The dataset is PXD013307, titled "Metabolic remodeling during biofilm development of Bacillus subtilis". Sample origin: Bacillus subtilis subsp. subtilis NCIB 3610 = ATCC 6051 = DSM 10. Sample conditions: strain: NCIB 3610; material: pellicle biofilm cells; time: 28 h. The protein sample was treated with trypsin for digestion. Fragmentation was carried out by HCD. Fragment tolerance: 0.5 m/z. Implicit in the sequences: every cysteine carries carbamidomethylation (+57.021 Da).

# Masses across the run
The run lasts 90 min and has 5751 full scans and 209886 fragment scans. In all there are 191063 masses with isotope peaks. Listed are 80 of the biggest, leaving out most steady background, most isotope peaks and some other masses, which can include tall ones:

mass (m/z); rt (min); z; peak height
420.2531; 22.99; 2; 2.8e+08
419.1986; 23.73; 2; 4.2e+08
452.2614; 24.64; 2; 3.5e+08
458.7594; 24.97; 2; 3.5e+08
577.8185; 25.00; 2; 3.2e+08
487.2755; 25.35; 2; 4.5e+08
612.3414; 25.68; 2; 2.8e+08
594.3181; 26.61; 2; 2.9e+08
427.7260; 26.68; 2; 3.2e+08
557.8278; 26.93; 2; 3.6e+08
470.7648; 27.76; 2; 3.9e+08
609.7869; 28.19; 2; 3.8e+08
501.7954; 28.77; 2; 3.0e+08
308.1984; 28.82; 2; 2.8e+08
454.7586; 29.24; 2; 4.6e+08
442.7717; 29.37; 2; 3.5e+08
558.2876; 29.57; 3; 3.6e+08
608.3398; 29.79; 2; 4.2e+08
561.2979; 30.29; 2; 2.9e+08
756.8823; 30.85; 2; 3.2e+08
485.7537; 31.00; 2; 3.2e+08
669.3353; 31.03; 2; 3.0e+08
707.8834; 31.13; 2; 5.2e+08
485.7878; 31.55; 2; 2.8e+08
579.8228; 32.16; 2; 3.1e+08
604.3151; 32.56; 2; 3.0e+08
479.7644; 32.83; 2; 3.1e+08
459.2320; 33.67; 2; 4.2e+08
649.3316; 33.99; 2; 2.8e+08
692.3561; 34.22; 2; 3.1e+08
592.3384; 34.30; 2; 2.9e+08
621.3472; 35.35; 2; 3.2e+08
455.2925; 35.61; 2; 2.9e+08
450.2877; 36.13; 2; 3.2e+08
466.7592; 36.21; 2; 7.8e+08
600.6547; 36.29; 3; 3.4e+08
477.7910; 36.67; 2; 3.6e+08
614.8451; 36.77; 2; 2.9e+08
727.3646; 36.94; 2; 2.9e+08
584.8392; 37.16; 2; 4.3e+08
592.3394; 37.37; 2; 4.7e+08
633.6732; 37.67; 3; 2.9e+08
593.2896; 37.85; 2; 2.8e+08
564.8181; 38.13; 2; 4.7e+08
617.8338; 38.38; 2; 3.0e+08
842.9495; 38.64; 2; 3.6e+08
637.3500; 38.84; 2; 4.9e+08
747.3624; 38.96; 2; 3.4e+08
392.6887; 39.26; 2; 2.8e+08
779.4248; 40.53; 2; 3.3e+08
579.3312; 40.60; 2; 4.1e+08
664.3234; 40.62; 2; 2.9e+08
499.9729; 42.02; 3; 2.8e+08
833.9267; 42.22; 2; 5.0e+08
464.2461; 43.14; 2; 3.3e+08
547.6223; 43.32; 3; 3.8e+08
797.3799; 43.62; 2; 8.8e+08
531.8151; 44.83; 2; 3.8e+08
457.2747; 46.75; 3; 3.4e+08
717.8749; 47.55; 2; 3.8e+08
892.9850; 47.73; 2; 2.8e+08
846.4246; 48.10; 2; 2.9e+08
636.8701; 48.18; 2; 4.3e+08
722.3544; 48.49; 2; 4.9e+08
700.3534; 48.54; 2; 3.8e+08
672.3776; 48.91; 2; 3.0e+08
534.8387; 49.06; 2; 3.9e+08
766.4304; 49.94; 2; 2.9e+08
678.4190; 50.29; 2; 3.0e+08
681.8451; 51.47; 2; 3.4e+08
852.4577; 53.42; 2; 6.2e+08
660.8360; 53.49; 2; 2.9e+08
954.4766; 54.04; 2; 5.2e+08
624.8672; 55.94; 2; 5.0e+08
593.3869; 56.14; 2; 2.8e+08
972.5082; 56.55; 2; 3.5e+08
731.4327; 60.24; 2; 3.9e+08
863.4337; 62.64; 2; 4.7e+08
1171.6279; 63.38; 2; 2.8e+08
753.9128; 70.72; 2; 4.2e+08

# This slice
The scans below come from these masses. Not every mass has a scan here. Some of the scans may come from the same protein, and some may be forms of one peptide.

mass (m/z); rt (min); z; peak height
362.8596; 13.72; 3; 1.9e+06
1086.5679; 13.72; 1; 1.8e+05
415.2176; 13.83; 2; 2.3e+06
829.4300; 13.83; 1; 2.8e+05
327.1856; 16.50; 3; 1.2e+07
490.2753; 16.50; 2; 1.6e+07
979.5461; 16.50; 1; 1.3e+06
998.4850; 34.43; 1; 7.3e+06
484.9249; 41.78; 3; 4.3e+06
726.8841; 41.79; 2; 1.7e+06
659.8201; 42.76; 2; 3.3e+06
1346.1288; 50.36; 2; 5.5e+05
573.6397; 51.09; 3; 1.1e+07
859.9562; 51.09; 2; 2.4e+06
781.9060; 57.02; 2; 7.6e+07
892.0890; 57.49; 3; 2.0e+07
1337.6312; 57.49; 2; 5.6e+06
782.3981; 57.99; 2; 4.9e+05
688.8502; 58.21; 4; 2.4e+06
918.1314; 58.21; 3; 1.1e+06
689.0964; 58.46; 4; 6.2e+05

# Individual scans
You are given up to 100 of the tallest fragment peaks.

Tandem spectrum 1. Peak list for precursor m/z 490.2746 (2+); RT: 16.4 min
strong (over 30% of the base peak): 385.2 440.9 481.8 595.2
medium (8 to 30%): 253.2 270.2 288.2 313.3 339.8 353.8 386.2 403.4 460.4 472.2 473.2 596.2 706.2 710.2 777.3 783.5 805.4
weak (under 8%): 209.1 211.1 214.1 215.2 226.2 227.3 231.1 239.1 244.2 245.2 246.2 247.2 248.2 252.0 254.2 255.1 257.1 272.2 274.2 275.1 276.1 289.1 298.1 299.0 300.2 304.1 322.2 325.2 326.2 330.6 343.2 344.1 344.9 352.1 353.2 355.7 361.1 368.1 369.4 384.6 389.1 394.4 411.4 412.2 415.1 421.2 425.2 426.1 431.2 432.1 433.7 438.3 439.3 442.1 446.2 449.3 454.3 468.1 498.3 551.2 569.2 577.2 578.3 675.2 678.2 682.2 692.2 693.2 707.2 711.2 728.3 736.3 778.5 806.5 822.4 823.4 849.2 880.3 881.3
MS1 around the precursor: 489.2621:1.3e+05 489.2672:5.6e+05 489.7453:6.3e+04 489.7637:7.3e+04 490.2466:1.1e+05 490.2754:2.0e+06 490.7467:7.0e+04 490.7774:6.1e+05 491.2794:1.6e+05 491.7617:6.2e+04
Fragment annotation: 595.2 = y5, 385.2 = b3, 253.2 = b2-NH3, 596.2 = y5 isotope, 353.8 = b6++, 710.2 = y6, 805.4 = b7, 706.2 = b6, 270.2 = b2, 386.2 = b3 isotope, 777.3 = a7, 403.4 = b7++, 368.1 = b3-NH3, 711.2 = y6 isotope, 569.2 = b5, 577.2 = y5-H2O, 274.2 = y2, 806.5 = b7 isotope, 707.2 = b6 isotope
Candidate sequences:
  LRDPSHVR: 0.99
Protein: Uncharacterized methyltransferase YcgJ (ycgJ, O31474)

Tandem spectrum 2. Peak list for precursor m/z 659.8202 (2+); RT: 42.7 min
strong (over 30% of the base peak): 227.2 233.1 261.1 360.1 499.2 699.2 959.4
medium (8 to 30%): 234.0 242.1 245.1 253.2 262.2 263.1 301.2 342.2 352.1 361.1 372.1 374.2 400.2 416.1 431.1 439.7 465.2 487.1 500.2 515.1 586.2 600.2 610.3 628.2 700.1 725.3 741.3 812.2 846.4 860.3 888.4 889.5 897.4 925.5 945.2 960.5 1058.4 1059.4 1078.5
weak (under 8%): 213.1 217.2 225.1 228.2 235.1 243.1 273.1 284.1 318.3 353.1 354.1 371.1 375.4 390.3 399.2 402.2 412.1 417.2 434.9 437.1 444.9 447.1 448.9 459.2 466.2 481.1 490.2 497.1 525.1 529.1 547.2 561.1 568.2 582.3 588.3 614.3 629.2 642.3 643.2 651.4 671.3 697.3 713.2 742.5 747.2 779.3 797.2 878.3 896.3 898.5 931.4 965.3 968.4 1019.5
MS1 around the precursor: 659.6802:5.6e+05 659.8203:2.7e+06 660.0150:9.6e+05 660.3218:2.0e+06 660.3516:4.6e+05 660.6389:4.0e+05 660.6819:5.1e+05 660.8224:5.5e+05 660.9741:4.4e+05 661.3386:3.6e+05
Fragment annotation: 233.1 = a2, 360.1 = y3, 261.1 = b2, 959.4 = b8, 586.2 = y10++, 960.5 = b8 isotope, 1058.4 = y9, 888.4 = b7, 374.2 = b3, 263.1 = y2, 725.3 = b6, 846.4 = y7, 361.1 = y3 isotope, 889.5 = b7 isotope, 1059.4 = y9 isotope, 431.1 = y4, 945.2 = y8, 697.3 = a6, 588.3 = b5, 713.2 = y6-H2O
Candidate sequences:
  FLLVDHYAPED: 0.99
Protein: Uncharacterized methyltransferase YcgJ (ycgJ, O31474)

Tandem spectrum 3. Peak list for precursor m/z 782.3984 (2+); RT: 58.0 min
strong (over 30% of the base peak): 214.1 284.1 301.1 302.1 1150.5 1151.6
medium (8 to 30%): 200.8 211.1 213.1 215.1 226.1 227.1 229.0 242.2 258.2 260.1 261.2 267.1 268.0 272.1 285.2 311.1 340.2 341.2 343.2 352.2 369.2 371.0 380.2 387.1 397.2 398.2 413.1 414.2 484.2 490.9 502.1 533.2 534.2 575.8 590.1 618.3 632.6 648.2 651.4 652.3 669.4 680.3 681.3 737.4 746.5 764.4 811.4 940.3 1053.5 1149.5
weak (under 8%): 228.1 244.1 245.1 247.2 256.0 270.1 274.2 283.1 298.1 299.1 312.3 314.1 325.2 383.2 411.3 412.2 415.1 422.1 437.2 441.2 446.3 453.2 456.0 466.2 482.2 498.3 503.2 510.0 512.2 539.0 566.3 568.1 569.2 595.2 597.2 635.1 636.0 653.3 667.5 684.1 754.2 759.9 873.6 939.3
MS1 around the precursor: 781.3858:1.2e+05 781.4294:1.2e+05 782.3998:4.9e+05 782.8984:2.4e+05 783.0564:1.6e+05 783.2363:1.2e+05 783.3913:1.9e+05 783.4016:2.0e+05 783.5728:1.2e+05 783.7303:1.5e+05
Fragment annotation: 301.1 = b2, 1150.5 = y9, 284.1 = b2-NH3, 1151.6 = y9 isotope, 575.8 = y9++, 414.2 = b3, 811.4 = y6, 940.3 = y7, 533.2 = y4, 397.2 = b3-NH3, 1053.5 = y8, 260.1 = y2, 648.2 = y5, 242.2 = y2-H2O, 534.2 = y4 isotope, 283.1 = b2-H2O, 446.3 = y3
Candidate sequences:
  WNLPIQ[Deamidated]YDSWIK: 0.98
Protein: Uncharacterized methyltransferase YcgJ (ycgJ, O31474)

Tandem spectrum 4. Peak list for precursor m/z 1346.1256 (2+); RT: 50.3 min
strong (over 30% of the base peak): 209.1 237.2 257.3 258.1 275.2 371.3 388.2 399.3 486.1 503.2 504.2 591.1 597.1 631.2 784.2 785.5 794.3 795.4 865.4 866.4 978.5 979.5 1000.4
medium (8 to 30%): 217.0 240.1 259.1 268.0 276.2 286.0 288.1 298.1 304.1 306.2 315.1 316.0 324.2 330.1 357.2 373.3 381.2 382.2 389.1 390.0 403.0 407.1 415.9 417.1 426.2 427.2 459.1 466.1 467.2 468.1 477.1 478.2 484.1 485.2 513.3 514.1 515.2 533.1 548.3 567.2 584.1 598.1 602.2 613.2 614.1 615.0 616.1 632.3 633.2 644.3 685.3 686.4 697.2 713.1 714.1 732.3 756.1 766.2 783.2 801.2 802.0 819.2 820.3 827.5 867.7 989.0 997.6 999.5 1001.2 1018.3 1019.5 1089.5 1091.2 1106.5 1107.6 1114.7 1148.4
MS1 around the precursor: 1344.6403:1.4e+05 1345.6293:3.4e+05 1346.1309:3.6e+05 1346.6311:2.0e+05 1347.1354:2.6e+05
Fragment annotation: 794.3 = y6, 503.2 = y4, 631.2 = y5, 865.4 = y7, 388.2 = y3, 275.2 = y2, 795.4 = y6 isotope, 978.5 = y8, 1000.4 = b9-H2O, 632.3 = y5 isotope, 286.0 = b3-H2O, 1106.5 = y9, 1001.2 = b9-H2O isotope, 304.1 = b3, 1107.6 = y9 isotope, 1018.3 = b9, 633.2 = b6, 485.2 = y4-H2O, 801.2 = b7-H2O, 819.2 = b7, 217.0 = b2, 417.1 = b4, 613.2 = y5-H2O, 1089.5 = y9-NH3, 1148.4 = b10-NH3
Candidate sequences:
  ESSLSEWQAM[Oxidation]FSANQLAYQDIQK picked at isotope +1: 0.90
  ESSLSEWQAM[Oxidation]FSAN[Deamidated]QLAYQDIQK: 0.05
Protein: Uncharacterized methyltransferase YcgJ (ycgJ, O31474)

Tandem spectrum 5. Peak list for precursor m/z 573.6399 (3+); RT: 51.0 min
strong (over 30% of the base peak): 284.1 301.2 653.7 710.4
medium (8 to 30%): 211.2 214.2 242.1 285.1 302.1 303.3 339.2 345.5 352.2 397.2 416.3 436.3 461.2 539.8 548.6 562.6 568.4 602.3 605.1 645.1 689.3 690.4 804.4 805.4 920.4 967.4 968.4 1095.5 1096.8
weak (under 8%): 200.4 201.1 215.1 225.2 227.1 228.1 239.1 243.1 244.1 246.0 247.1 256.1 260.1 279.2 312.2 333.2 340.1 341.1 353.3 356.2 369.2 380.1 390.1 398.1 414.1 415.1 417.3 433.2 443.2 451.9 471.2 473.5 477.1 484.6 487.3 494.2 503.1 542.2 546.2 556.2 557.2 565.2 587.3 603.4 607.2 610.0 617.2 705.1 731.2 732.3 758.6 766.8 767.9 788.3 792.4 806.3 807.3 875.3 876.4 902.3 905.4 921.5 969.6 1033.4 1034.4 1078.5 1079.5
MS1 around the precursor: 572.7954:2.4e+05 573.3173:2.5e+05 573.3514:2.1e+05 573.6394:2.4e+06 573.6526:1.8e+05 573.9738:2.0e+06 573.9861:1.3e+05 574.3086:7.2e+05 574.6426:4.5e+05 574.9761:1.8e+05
Relative to scan 3, this peptide measures about 155.12 Da heavier. Recurring here: scan 3's b2 and b3. Moved by the same mass, divided by the ion's charge: scan 3's y7 to 1095.5 (y8 here), y9++ to 653.7 (y10++ here).
Fragment annotation: 653.7 = y10++, 284.1 = b2-NH3, 301.2 = b2, 710.4 = y11++, 967.4 = y7, 1095.5 = y8, 689.3 = y5, 548.6 = y8++, 605.1 = y9++, 804.4 = y6, 416.3 = y3, 690.4 = y5 isotope, 602.3 = y4, 805.4 = y6 isotope, 397.2 = b3-NH3, 414.1 = b3, 494.2 = b4-NH3, 766.8 = y12++, 417.3 = y3 isotope, 603.4 = y4 isotope
Candidate sequences:
  WNLPIQYDSWIKR: 0.99
Protein: Uncharacterized methyltransferase YcgJ (ycgJ, O31474)

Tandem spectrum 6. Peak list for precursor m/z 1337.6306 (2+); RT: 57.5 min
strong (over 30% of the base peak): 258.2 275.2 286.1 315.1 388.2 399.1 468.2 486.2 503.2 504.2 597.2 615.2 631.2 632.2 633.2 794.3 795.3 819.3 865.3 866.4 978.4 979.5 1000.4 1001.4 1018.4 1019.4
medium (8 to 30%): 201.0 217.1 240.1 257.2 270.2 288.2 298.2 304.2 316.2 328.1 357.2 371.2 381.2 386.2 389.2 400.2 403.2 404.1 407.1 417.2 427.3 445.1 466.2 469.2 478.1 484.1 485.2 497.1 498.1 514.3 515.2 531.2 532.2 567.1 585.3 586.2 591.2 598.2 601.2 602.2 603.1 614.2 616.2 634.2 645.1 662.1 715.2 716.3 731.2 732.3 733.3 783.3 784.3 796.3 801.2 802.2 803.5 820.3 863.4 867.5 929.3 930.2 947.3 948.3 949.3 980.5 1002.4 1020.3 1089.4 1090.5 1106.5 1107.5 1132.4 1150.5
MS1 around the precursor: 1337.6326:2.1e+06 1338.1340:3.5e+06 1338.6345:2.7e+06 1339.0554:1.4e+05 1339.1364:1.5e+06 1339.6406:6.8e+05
Fragment annotation: 794.3 = y6, 865.3 = y7, 503.2 = y4, 631.2 = y5, 399.1 = b4-H2O, 275.2 = y2, 615.2 = b6-H2O, 486.2 = b5-H2O or y4-NH3, 1001.4 = b9-NH3, 632.2 = y5 isotope, 1000.4 = b9-H2O, 1018.4 = b9, 388.2 = y3, 978.4 = y8, 819.3 = b7, 614.2 = y5-NH3, 801.2 = b7-H2O, 371.2 = y3-NH3, 947.3 = b8, 820.3 = b7 isotope, 217.1 = b2, 400.2 = b4-H2O isotope, 304.2 = b3, 1002.4 = b9-NH3 isotope, 616.2 = b6-H2O isotope, 417.2 = b4, 948.3 = b8 isotope, 1106.5 = y9, 1132.4 = b10-NH3, 929.3 = b8-H2O
Candidate sequences:
  ESSLSEWQAMFSANQLAYQDIQK: 0.99
Protein: Uncharacterized methyltransferase YcgJ (ycgJ, O31474)

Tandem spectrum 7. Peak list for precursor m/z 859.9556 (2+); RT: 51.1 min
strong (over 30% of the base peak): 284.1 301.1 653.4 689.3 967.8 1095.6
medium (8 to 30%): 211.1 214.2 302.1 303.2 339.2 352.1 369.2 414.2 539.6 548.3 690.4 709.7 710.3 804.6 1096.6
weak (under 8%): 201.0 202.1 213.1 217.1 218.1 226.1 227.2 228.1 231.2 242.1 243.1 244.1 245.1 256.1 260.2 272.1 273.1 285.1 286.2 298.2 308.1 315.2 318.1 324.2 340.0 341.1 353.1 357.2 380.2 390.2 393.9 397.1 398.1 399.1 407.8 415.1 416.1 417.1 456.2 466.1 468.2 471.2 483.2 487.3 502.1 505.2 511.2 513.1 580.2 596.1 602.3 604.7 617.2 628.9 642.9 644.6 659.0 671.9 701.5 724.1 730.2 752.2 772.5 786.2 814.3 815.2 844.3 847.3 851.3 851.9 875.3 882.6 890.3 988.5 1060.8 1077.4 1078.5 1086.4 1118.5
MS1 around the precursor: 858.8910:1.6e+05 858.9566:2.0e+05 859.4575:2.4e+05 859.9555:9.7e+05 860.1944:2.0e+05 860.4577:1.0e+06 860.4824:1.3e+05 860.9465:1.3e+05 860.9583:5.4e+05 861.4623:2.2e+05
Same neutral mass as scan 5, in a different charge state and at about the same time. Recurring here: that scan's b2, b3, y4, y5, y6, y8, y8++ and y10++.
Fragment annotation: 301.1 = b2, 284.1 = b2-NH3, 653.4 = y10++, 1095.6 = y8, 689.3 = y5, 804.6 = y6, 414.2 = b3, 709.7 = y11++, 1096.6 = y8 isotope, 303.2 = y2, 548.3 = y8++, 690.4 = y5 isotope, 397.1 = b3-NH3, 1078.5 = y8-NH3, 602.3 = y4, 273.1 = a2, 511.2 = b4, 415.1 = b3 isotope, 483.2 = a4
Candidate sequences:
  WNLPIQYDSWIKR: 0.99
Protein: Uncharacterized methyltransferase YcgJ (ycgJ, O31474)

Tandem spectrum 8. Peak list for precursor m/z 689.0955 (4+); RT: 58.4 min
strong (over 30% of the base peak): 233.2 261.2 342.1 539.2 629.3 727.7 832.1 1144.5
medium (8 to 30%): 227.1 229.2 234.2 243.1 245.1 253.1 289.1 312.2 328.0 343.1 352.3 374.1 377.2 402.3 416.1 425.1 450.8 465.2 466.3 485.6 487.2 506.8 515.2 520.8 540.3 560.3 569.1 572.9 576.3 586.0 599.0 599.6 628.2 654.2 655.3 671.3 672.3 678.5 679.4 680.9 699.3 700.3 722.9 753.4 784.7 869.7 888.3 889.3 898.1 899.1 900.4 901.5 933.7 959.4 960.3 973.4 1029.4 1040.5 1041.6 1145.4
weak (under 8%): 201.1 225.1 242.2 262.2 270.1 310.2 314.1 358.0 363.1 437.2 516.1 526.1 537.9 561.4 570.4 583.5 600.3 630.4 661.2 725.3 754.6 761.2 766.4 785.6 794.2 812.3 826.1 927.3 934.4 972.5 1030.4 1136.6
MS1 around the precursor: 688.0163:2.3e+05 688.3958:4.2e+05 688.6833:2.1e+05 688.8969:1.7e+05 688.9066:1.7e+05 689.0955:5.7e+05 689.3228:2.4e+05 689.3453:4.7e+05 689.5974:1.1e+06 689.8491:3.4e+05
Against scan 2, this peptide measures about 1434.73 Da heavier. Shared peaks include that scan's b2, b3, b6, b7 and b8.
Fragment annotation: 233.2 = a2, 727.7 = y12++, 261.2 = b2, 832.1 = y21+++, 539.2 = y4, 629.3 = y10++, 1144.5 = y9, 654.2 = y5, 898.1 = y15++, 753.4 = y6, 699.3 = b12++, 900.4 = y7, 572.9 = y9++, 959.4 = b8, 1145.4 = y9 isotope, 402.3 = y3, 901.5 = y7 isotope, 540.3 = y4 isotope, 1029.4 = y8, 289.1 = y2, 450.8 = y7++, 960.3 = b8 isotope, 655.3 = y5 isotope, 374.1 = b3, 784.7 = y13++ or b20+++, 722.9 = y18+++, 888.3 = b7, 243.1 = b2-H2O, 933.7 = y16++, 1030.4 = y8 isotope, 270.1 = y4++, 725.3 = b6, 927.3 = b16++
Candidate sequences:
  FLLVDHYAPEDPVLDEFVN[Deamidated]HLNR: 0.95
Protein: Uncharacterized methyltransferase YcgJ (ycgJ, O31474)

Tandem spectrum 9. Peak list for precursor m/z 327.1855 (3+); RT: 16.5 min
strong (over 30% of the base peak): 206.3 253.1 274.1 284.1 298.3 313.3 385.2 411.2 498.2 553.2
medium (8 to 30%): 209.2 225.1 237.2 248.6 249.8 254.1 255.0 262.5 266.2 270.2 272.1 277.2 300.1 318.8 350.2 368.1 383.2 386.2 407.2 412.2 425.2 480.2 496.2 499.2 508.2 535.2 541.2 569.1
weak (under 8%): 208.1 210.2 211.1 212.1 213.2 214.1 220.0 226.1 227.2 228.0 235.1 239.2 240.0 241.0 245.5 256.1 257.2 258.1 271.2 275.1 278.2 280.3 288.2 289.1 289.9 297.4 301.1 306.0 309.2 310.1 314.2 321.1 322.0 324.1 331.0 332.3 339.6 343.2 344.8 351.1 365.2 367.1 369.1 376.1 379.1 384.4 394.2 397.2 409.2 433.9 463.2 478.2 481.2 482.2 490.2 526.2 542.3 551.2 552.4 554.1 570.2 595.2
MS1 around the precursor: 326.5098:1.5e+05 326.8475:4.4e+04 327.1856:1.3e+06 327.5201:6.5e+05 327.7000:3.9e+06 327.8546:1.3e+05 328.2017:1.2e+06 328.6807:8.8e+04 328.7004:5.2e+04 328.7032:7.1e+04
Same neutral mass as scan 1, in a different charge state and at about the same time. The peaks in common include that scan's b2, b3 and y2.
Fragment annotation: 385.2 = b3, 498.2 = y4, 411.2 = y3, 274.1 = y2, 298.3 = y5++, 253.1 = b2-NH3, 386.2 = b3 isotope, 270.2 = b2, 499.2 = y4 isotope, 412.2 = y3 isotope
Candidate sequences:
  LRDPSHVR: 0.99
Protein: Uncharacterized methyltransferase YcgJ (ycgJ, O31474)

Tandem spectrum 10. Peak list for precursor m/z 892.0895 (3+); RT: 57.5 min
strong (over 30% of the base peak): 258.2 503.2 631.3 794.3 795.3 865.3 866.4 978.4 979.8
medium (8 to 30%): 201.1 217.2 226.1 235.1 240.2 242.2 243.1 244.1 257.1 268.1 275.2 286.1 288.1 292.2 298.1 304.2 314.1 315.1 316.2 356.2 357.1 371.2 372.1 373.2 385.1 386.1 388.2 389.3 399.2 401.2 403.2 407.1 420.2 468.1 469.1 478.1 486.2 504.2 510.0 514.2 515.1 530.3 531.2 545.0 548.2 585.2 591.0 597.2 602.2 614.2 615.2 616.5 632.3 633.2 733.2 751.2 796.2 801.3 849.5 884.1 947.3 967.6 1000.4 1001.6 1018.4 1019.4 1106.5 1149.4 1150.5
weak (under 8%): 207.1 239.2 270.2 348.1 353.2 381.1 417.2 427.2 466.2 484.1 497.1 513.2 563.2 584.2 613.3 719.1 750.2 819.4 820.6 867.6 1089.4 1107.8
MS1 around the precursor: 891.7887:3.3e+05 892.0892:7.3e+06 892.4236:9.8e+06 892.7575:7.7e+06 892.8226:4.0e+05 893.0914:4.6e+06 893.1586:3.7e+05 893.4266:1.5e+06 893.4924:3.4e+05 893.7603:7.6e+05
The same neutral mass as scan 6, at another charge and at about the same time. Shared peaks include scan 6's y2, y3, y4, y5, y6, y7, y8 and y9.
Fragment annotation: 865.3 = y7, 794.3 = y6, 866.4 = y7 isotope, 978.4 = y8, 503.2 = y4, 795.3 = y6 isotope, 631.3 = y5, 275.2 = y2, 399.2 = b4-H2O, 388.2 = y3, 1018.4 = b9, 486.2 = b5-H2O or y4-NH3, 371.2 = y3-NH3, 615.2 = b6-H2O, 257.1 = y2-H2O, 304.2 = b3, 1000.4 = b9-H2O, 801.3 = b7-H2O, 632.3 = y5 isotope, 1149.4 = b10, 1106.5 = y9, 947.3 = b8, 1019.4 = b9 isotope, 819.4 = b7, 417.2 = b4, 613.3 = y5-H2O
Candidate sequences:
  ESSLSEWQAMFSANQLAYQDIQK: 0.99
Protein: Uncharacterized methyltransferase YcgJ (ycgJ, O31474)

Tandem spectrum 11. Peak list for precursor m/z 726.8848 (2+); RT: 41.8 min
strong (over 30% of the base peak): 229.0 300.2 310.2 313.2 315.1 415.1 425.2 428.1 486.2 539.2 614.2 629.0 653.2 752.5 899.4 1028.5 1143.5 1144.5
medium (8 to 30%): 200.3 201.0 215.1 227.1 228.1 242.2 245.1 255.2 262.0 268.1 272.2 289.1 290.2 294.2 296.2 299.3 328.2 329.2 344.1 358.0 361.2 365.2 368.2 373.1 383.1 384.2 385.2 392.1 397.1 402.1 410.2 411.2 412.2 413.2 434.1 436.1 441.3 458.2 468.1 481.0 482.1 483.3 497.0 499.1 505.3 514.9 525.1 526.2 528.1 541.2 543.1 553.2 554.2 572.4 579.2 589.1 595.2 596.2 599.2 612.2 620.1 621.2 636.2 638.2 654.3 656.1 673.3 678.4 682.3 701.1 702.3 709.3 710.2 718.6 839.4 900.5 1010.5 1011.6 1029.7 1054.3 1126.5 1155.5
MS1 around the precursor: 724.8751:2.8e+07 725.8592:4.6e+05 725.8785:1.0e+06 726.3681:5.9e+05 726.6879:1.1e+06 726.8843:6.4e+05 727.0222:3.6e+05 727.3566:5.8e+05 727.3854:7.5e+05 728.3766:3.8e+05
Relative to scan 8, this peptide measures about 1300.60 Da lighter. Shared peaks include that scan's y2, y3, y4 and y10++.
Fragment annotation: 1143.5 = y9, 653.2 = y5, 752.5 = y6, 1028.5 = y8, 899.4 = y7, 629.0 = y10++, 425.2 = b4, 539.2 = y4, 310.2 = b3, 1144.5 = y9 isotope, 402.1 = y3, 554.2 = b5, 289.1 = y2, 900.5 = y7 isotope, 514.9 = y8++, 654.3 = y5 isotope, 384.2 = y3-H2O, 1010.5 = y8-H2O
Candidate sequences:
  PVLDEFVNHLNR: 0.99
Protein: Uncharacterized methyltransferase YcgJ (ycgJ, O31474)

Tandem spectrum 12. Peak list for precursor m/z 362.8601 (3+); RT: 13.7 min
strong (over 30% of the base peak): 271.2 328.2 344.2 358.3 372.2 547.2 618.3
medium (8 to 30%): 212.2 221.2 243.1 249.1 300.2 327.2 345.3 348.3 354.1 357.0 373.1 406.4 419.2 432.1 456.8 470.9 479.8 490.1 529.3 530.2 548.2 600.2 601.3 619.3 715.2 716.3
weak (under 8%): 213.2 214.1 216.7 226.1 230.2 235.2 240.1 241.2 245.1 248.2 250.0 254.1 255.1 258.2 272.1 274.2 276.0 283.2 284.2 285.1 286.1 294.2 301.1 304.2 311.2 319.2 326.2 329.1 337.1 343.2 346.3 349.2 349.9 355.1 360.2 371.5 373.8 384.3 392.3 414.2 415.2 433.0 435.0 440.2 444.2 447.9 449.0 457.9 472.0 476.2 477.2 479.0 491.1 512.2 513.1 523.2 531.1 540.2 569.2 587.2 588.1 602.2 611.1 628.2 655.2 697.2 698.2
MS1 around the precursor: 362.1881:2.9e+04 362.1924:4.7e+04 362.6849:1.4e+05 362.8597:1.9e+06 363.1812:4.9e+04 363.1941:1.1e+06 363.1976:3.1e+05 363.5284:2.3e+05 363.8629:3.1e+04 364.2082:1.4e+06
Fragment annotation: 372.2 = b4, 618.3 = y5, 358.3 = y6++, 328.2 = b7++, 547.2 = y4, 715.2 = y6, 354.1 = b4-H2O, 373.1 = b4 isotope, 432.1 = y3, 357.0 = p-H2O+++, 619.3 = y5 isotope, 470.9 = b9++, 406.4 = b8++, 243.1 = a3, 548.2 = y4 isotope, 530.2 = y4-NH3, 716.3 = y6 isotope, 214.1 = b2, 655.2 = b7, 540.2 = b6, 433.0 = y3 isotope, 531.1 = y4-NH3 isotope
Candidate sequences:
  RGGTPADREK: 0.99
Protein: Uncharacterized methyltransferase YcgJ (ycgJ, O31474)

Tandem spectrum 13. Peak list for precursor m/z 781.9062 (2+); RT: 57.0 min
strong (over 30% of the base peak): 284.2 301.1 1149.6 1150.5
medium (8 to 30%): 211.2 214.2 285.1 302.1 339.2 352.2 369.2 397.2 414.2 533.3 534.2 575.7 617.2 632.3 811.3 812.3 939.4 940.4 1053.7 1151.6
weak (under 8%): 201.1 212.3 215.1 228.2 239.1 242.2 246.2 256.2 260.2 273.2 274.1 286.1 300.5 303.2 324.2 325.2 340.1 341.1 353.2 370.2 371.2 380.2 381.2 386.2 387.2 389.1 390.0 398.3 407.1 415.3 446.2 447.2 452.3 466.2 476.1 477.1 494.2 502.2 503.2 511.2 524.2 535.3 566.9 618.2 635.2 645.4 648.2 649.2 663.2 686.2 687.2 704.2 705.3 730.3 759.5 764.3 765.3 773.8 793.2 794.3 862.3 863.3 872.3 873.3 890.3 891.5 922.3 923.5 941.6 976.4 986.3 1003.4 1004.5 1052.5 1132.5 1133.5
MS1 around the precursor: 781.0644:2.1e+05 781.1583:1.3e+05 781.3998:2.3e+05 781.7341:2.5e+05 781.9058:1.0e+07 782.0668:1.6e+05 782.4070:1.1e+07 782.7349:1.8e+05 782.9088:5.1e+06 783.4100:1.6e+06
Compared with scan 3, the neutral mass is about 0.98 Da lighter. Shared peaks include that scan's b2, b3, y2, y3, y4 and y6.
Fragment annotation: 301.1 = b2, 284.2 = b2-NH3, 1149.6 = y9, 414.2 = b3, 533.3 = y4, 939.4 = y7, 811.3 = y6, 397.2 = b3-NH3, 260.2 = y2, 1052.5 = y8, 446.2 = y3, 273.2 = a2, 242.2 = y2-H2O, 494.2 = b4-NH3
Candidate sequences:
  WNLPIQYDSWIK: 0.99
Protein: Uncharacterized methyltransferase YcgJ (ycgJ, O31474)

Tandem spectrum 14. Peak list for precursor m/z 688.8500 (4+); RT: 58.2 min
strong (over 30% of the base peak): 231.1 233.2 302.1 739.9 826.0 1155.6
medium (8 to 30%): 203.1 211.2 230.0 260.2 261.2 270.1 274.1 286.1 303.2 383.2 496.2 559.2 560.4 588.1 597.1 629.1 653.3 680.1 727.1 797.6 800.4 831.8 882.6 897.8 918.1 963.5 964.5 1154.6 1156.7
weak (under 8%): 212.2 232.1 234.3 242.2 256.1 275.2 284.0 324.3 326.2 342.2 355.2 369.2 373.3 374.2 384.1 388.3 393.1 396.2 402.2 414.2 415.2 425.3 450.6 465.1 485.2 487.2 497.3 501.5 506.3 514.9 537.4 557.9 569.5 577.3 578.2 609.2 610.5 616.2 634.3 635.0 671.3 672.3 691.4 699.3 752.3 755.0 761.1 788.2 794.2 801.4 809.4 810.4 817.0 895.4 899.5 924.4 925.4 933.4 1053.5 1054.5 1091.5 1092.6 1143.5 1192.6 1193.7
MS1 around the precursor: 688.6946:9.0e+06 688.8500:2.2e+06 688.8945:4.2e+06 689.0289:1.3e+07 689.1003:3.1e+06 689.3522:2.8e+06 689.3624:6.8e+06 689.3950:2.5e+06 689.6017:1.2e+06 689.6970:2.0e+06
Relative to scan 8, the neutral mass is about 0.98 Da lighter. Shared peaks include scan 8's b2, y3, y4++, y10++, y15++ and y21+++.
Fragment annotation: 739.9 = b13-H2O++, 233.2 = a2, 831.8 = y21+++, 261.2 = b2, 897.8 = y15++, 727.1 = y12++, 270.1 = y4++, 629.1 = y10++, 653.3 = y5, 1143.5 = y9, 752.3 = y6, 899.5 = y7, 402.2 = y3
Candidate sequences:
  FLLVDHYAPEDPVLDEFVNHLNR: 0.99
Protein: Uncharacterized methyltransferase YcgJ (ycgJ, O31474)

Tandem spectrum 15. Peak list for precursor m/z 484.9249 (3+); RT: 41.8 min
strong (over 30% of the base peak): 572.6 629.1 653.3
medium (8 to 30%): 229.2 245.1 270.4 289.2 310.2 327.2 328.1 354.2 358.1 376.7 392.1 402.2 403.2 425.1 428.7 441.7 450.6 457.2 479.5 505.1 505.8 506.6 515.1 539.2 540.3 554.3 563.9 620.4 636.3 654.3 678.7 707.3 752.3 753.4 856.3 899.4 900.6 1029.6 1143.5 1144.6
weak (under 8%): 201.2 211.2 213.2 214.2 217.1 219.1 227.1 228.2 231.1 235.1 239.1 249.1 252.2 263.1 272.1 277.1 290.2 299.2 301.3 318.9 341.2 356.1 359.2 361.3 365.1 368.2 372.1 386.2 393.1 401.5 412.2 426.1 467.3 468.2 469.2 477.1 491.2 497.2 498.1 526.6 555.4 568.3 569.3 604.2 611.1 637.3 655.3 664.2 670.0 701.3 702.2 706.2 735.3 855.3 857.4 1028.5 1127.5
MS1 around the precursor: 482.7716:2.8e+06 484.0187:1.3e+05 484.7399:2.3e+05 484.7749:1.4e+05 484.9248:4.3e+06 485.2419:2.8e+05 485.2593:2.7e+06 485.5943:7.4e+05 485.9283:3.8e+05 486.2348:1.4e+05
The same neutral mass as scan 11, at another charge and at about the same time. Recurring here: scan 11's y4, y5, y6, y7, y8, y8++, y9 and y10++.
Fragment annotation: 629.1 = y10++, 653.3 = y5, 572.6 = y9++, 678.7 = y11++, 539.2 = y4, 515.1 = y8++, 402.2 = y3, 752.3 = y6, 654.3 = y5 isotope, 450.6 = y7++, 289.2 = y2, 753.4 = y6 isotope, 310.2 = b3, 899.4 = y7, 1143.5 = y9, 505.8 = y8-H2O++, 554.3 = b5, 327.2 = y5++, 376.7 = y6++, 425.1 = b4, 636.3 = y5-NH3, 540.3 = y4 isotope, 403.2 = y3 isotope, 701.3 = b6, 1028.5 = y8, 272.1 = y2-NH3, 637.3 = y5-NH3 isotope, 426.1 = b4 isotope
Candidate sequences:
  PVLDEFVNHLNR: 0.99
Protein: Uncharacterized methyltransferase YcgJ (ycgJ, O31474)

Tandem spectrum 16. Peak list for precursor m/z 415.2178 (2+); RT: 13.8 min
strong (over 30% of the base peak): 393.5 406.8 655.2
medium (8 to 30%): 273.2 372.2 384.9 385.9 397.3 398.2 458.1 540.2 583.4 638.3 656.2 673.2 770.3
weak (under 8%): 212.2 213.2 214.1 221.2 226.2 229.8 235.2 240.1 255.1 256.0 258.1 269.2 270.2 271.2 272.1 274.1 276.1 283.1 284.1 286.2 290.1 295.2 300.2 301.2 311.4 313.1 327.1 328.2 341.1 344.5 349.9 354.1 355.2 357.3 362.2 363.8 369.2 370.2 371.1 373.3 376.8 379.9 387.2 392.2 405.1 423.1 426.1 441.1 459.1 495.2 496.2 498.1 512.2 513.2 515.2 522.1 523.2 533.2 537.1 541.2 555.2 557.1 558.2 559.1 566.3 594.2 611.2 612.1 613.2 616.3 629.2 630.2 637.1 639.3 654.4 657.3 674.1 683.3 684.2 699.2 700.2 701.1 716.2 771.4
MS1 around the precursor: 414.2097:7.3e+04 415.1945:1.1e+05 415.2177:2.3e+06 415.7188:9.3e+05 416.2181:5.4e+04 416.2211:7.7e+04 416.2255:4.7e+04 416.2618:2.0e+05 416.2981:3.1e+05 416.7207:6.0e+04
Relative to scan 12, this peptide measures about 257.14 Da lighter. Shared peaks include scan 12's b4, b6 and b7. Shifted by that mass: that scan's y4 to 290.1 (y2 here), y6 to 458.1 (y4 here).
Fragment annotation: 655.2 = b7, 673.2 = y7, 372.2 = b4, 540.2 = b6, 638.3 = b7-NH3, 458.1 = y4, 674.1 = y7 isotope, 616.3 = y6, 355.2 = b4-NH3, 639.3 = b7-NH3 isotope, 523.2 = b6-NH3, 354.1 = b4-H2O, 290.1 = y2, 559.1 = y5, 459.1 = y4 isotope, 373.3 = b4 isotope
Candidate sequences:
  RGGTPADR: 0.99
Protein: Uncharacterized methyltransferase YcgJ (ycgJ, O31474)

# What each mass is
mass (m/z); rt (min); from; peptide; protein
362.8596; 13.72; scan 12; RGGTPADREK; ycgJ
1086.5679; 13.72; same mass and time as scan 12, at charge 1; RGGTPADREK; ycgJ
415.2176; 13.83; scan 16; RGGTPADR; ycgJ
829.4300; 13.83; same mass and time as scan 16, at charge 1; RGGTPADR; ycgJ
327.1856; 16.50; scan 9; LRDPSHVR; ycgJ
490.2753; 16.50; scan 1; LRDPSHVR; ycgJ
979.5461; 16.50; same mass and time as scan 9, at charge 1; LRDPSHVR; ycgJ
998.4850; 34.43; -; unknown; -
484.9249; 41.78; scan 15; PVLDEFVNHLNR; ycgJ
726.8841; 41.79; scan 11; PVLDEFVNHLNR; ycgJ
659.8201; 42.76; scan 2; FLLVDHYAPED; ycgJ
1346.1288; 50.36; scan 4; ESSLSEWQAM[Oxidation]FSANQLAYQDIQK picked at isotope +1; ycgJ
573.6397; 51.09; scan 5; WNLPIQYDSWIKR; ycgJ
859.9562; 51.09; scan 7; WNLPIQYDSWIKR; ycgJ
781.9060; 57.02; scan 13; WNLPIQYDSWIK; ycgJ
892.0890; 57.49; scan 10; ESSLSEWQAMFSANQLAYQDIQK; ycgJ
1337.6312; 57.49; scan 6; ESSLSEWQAMFSANQLAYQDIQK; ycgJ
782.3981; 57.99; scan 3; WNLPIQ[Deamidated]YDSWIK; ycgJ
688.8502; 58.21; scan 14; FLLVDHYAPEDPVLDEFVNHLNR; ycgJ
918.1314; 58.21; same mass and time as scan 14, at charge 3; FLLVDHYAPEDPVLDEFVNHLNR; ycgJ
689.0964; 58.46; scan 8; FLLVDHYAPEDPVLDEFVN[Deamidated]HLNR; ycgJ

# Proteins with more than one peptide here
- Scans 1, 2, 3, 4, 5, 6, 7, 8, 9, 10, 11, 12, 13, 14, 15 and 16: 9 peptides of Uncharacterized methyltransferase YcgJ (ycgJ, O31474). These scans cover residues 136-211 of its 253 residues.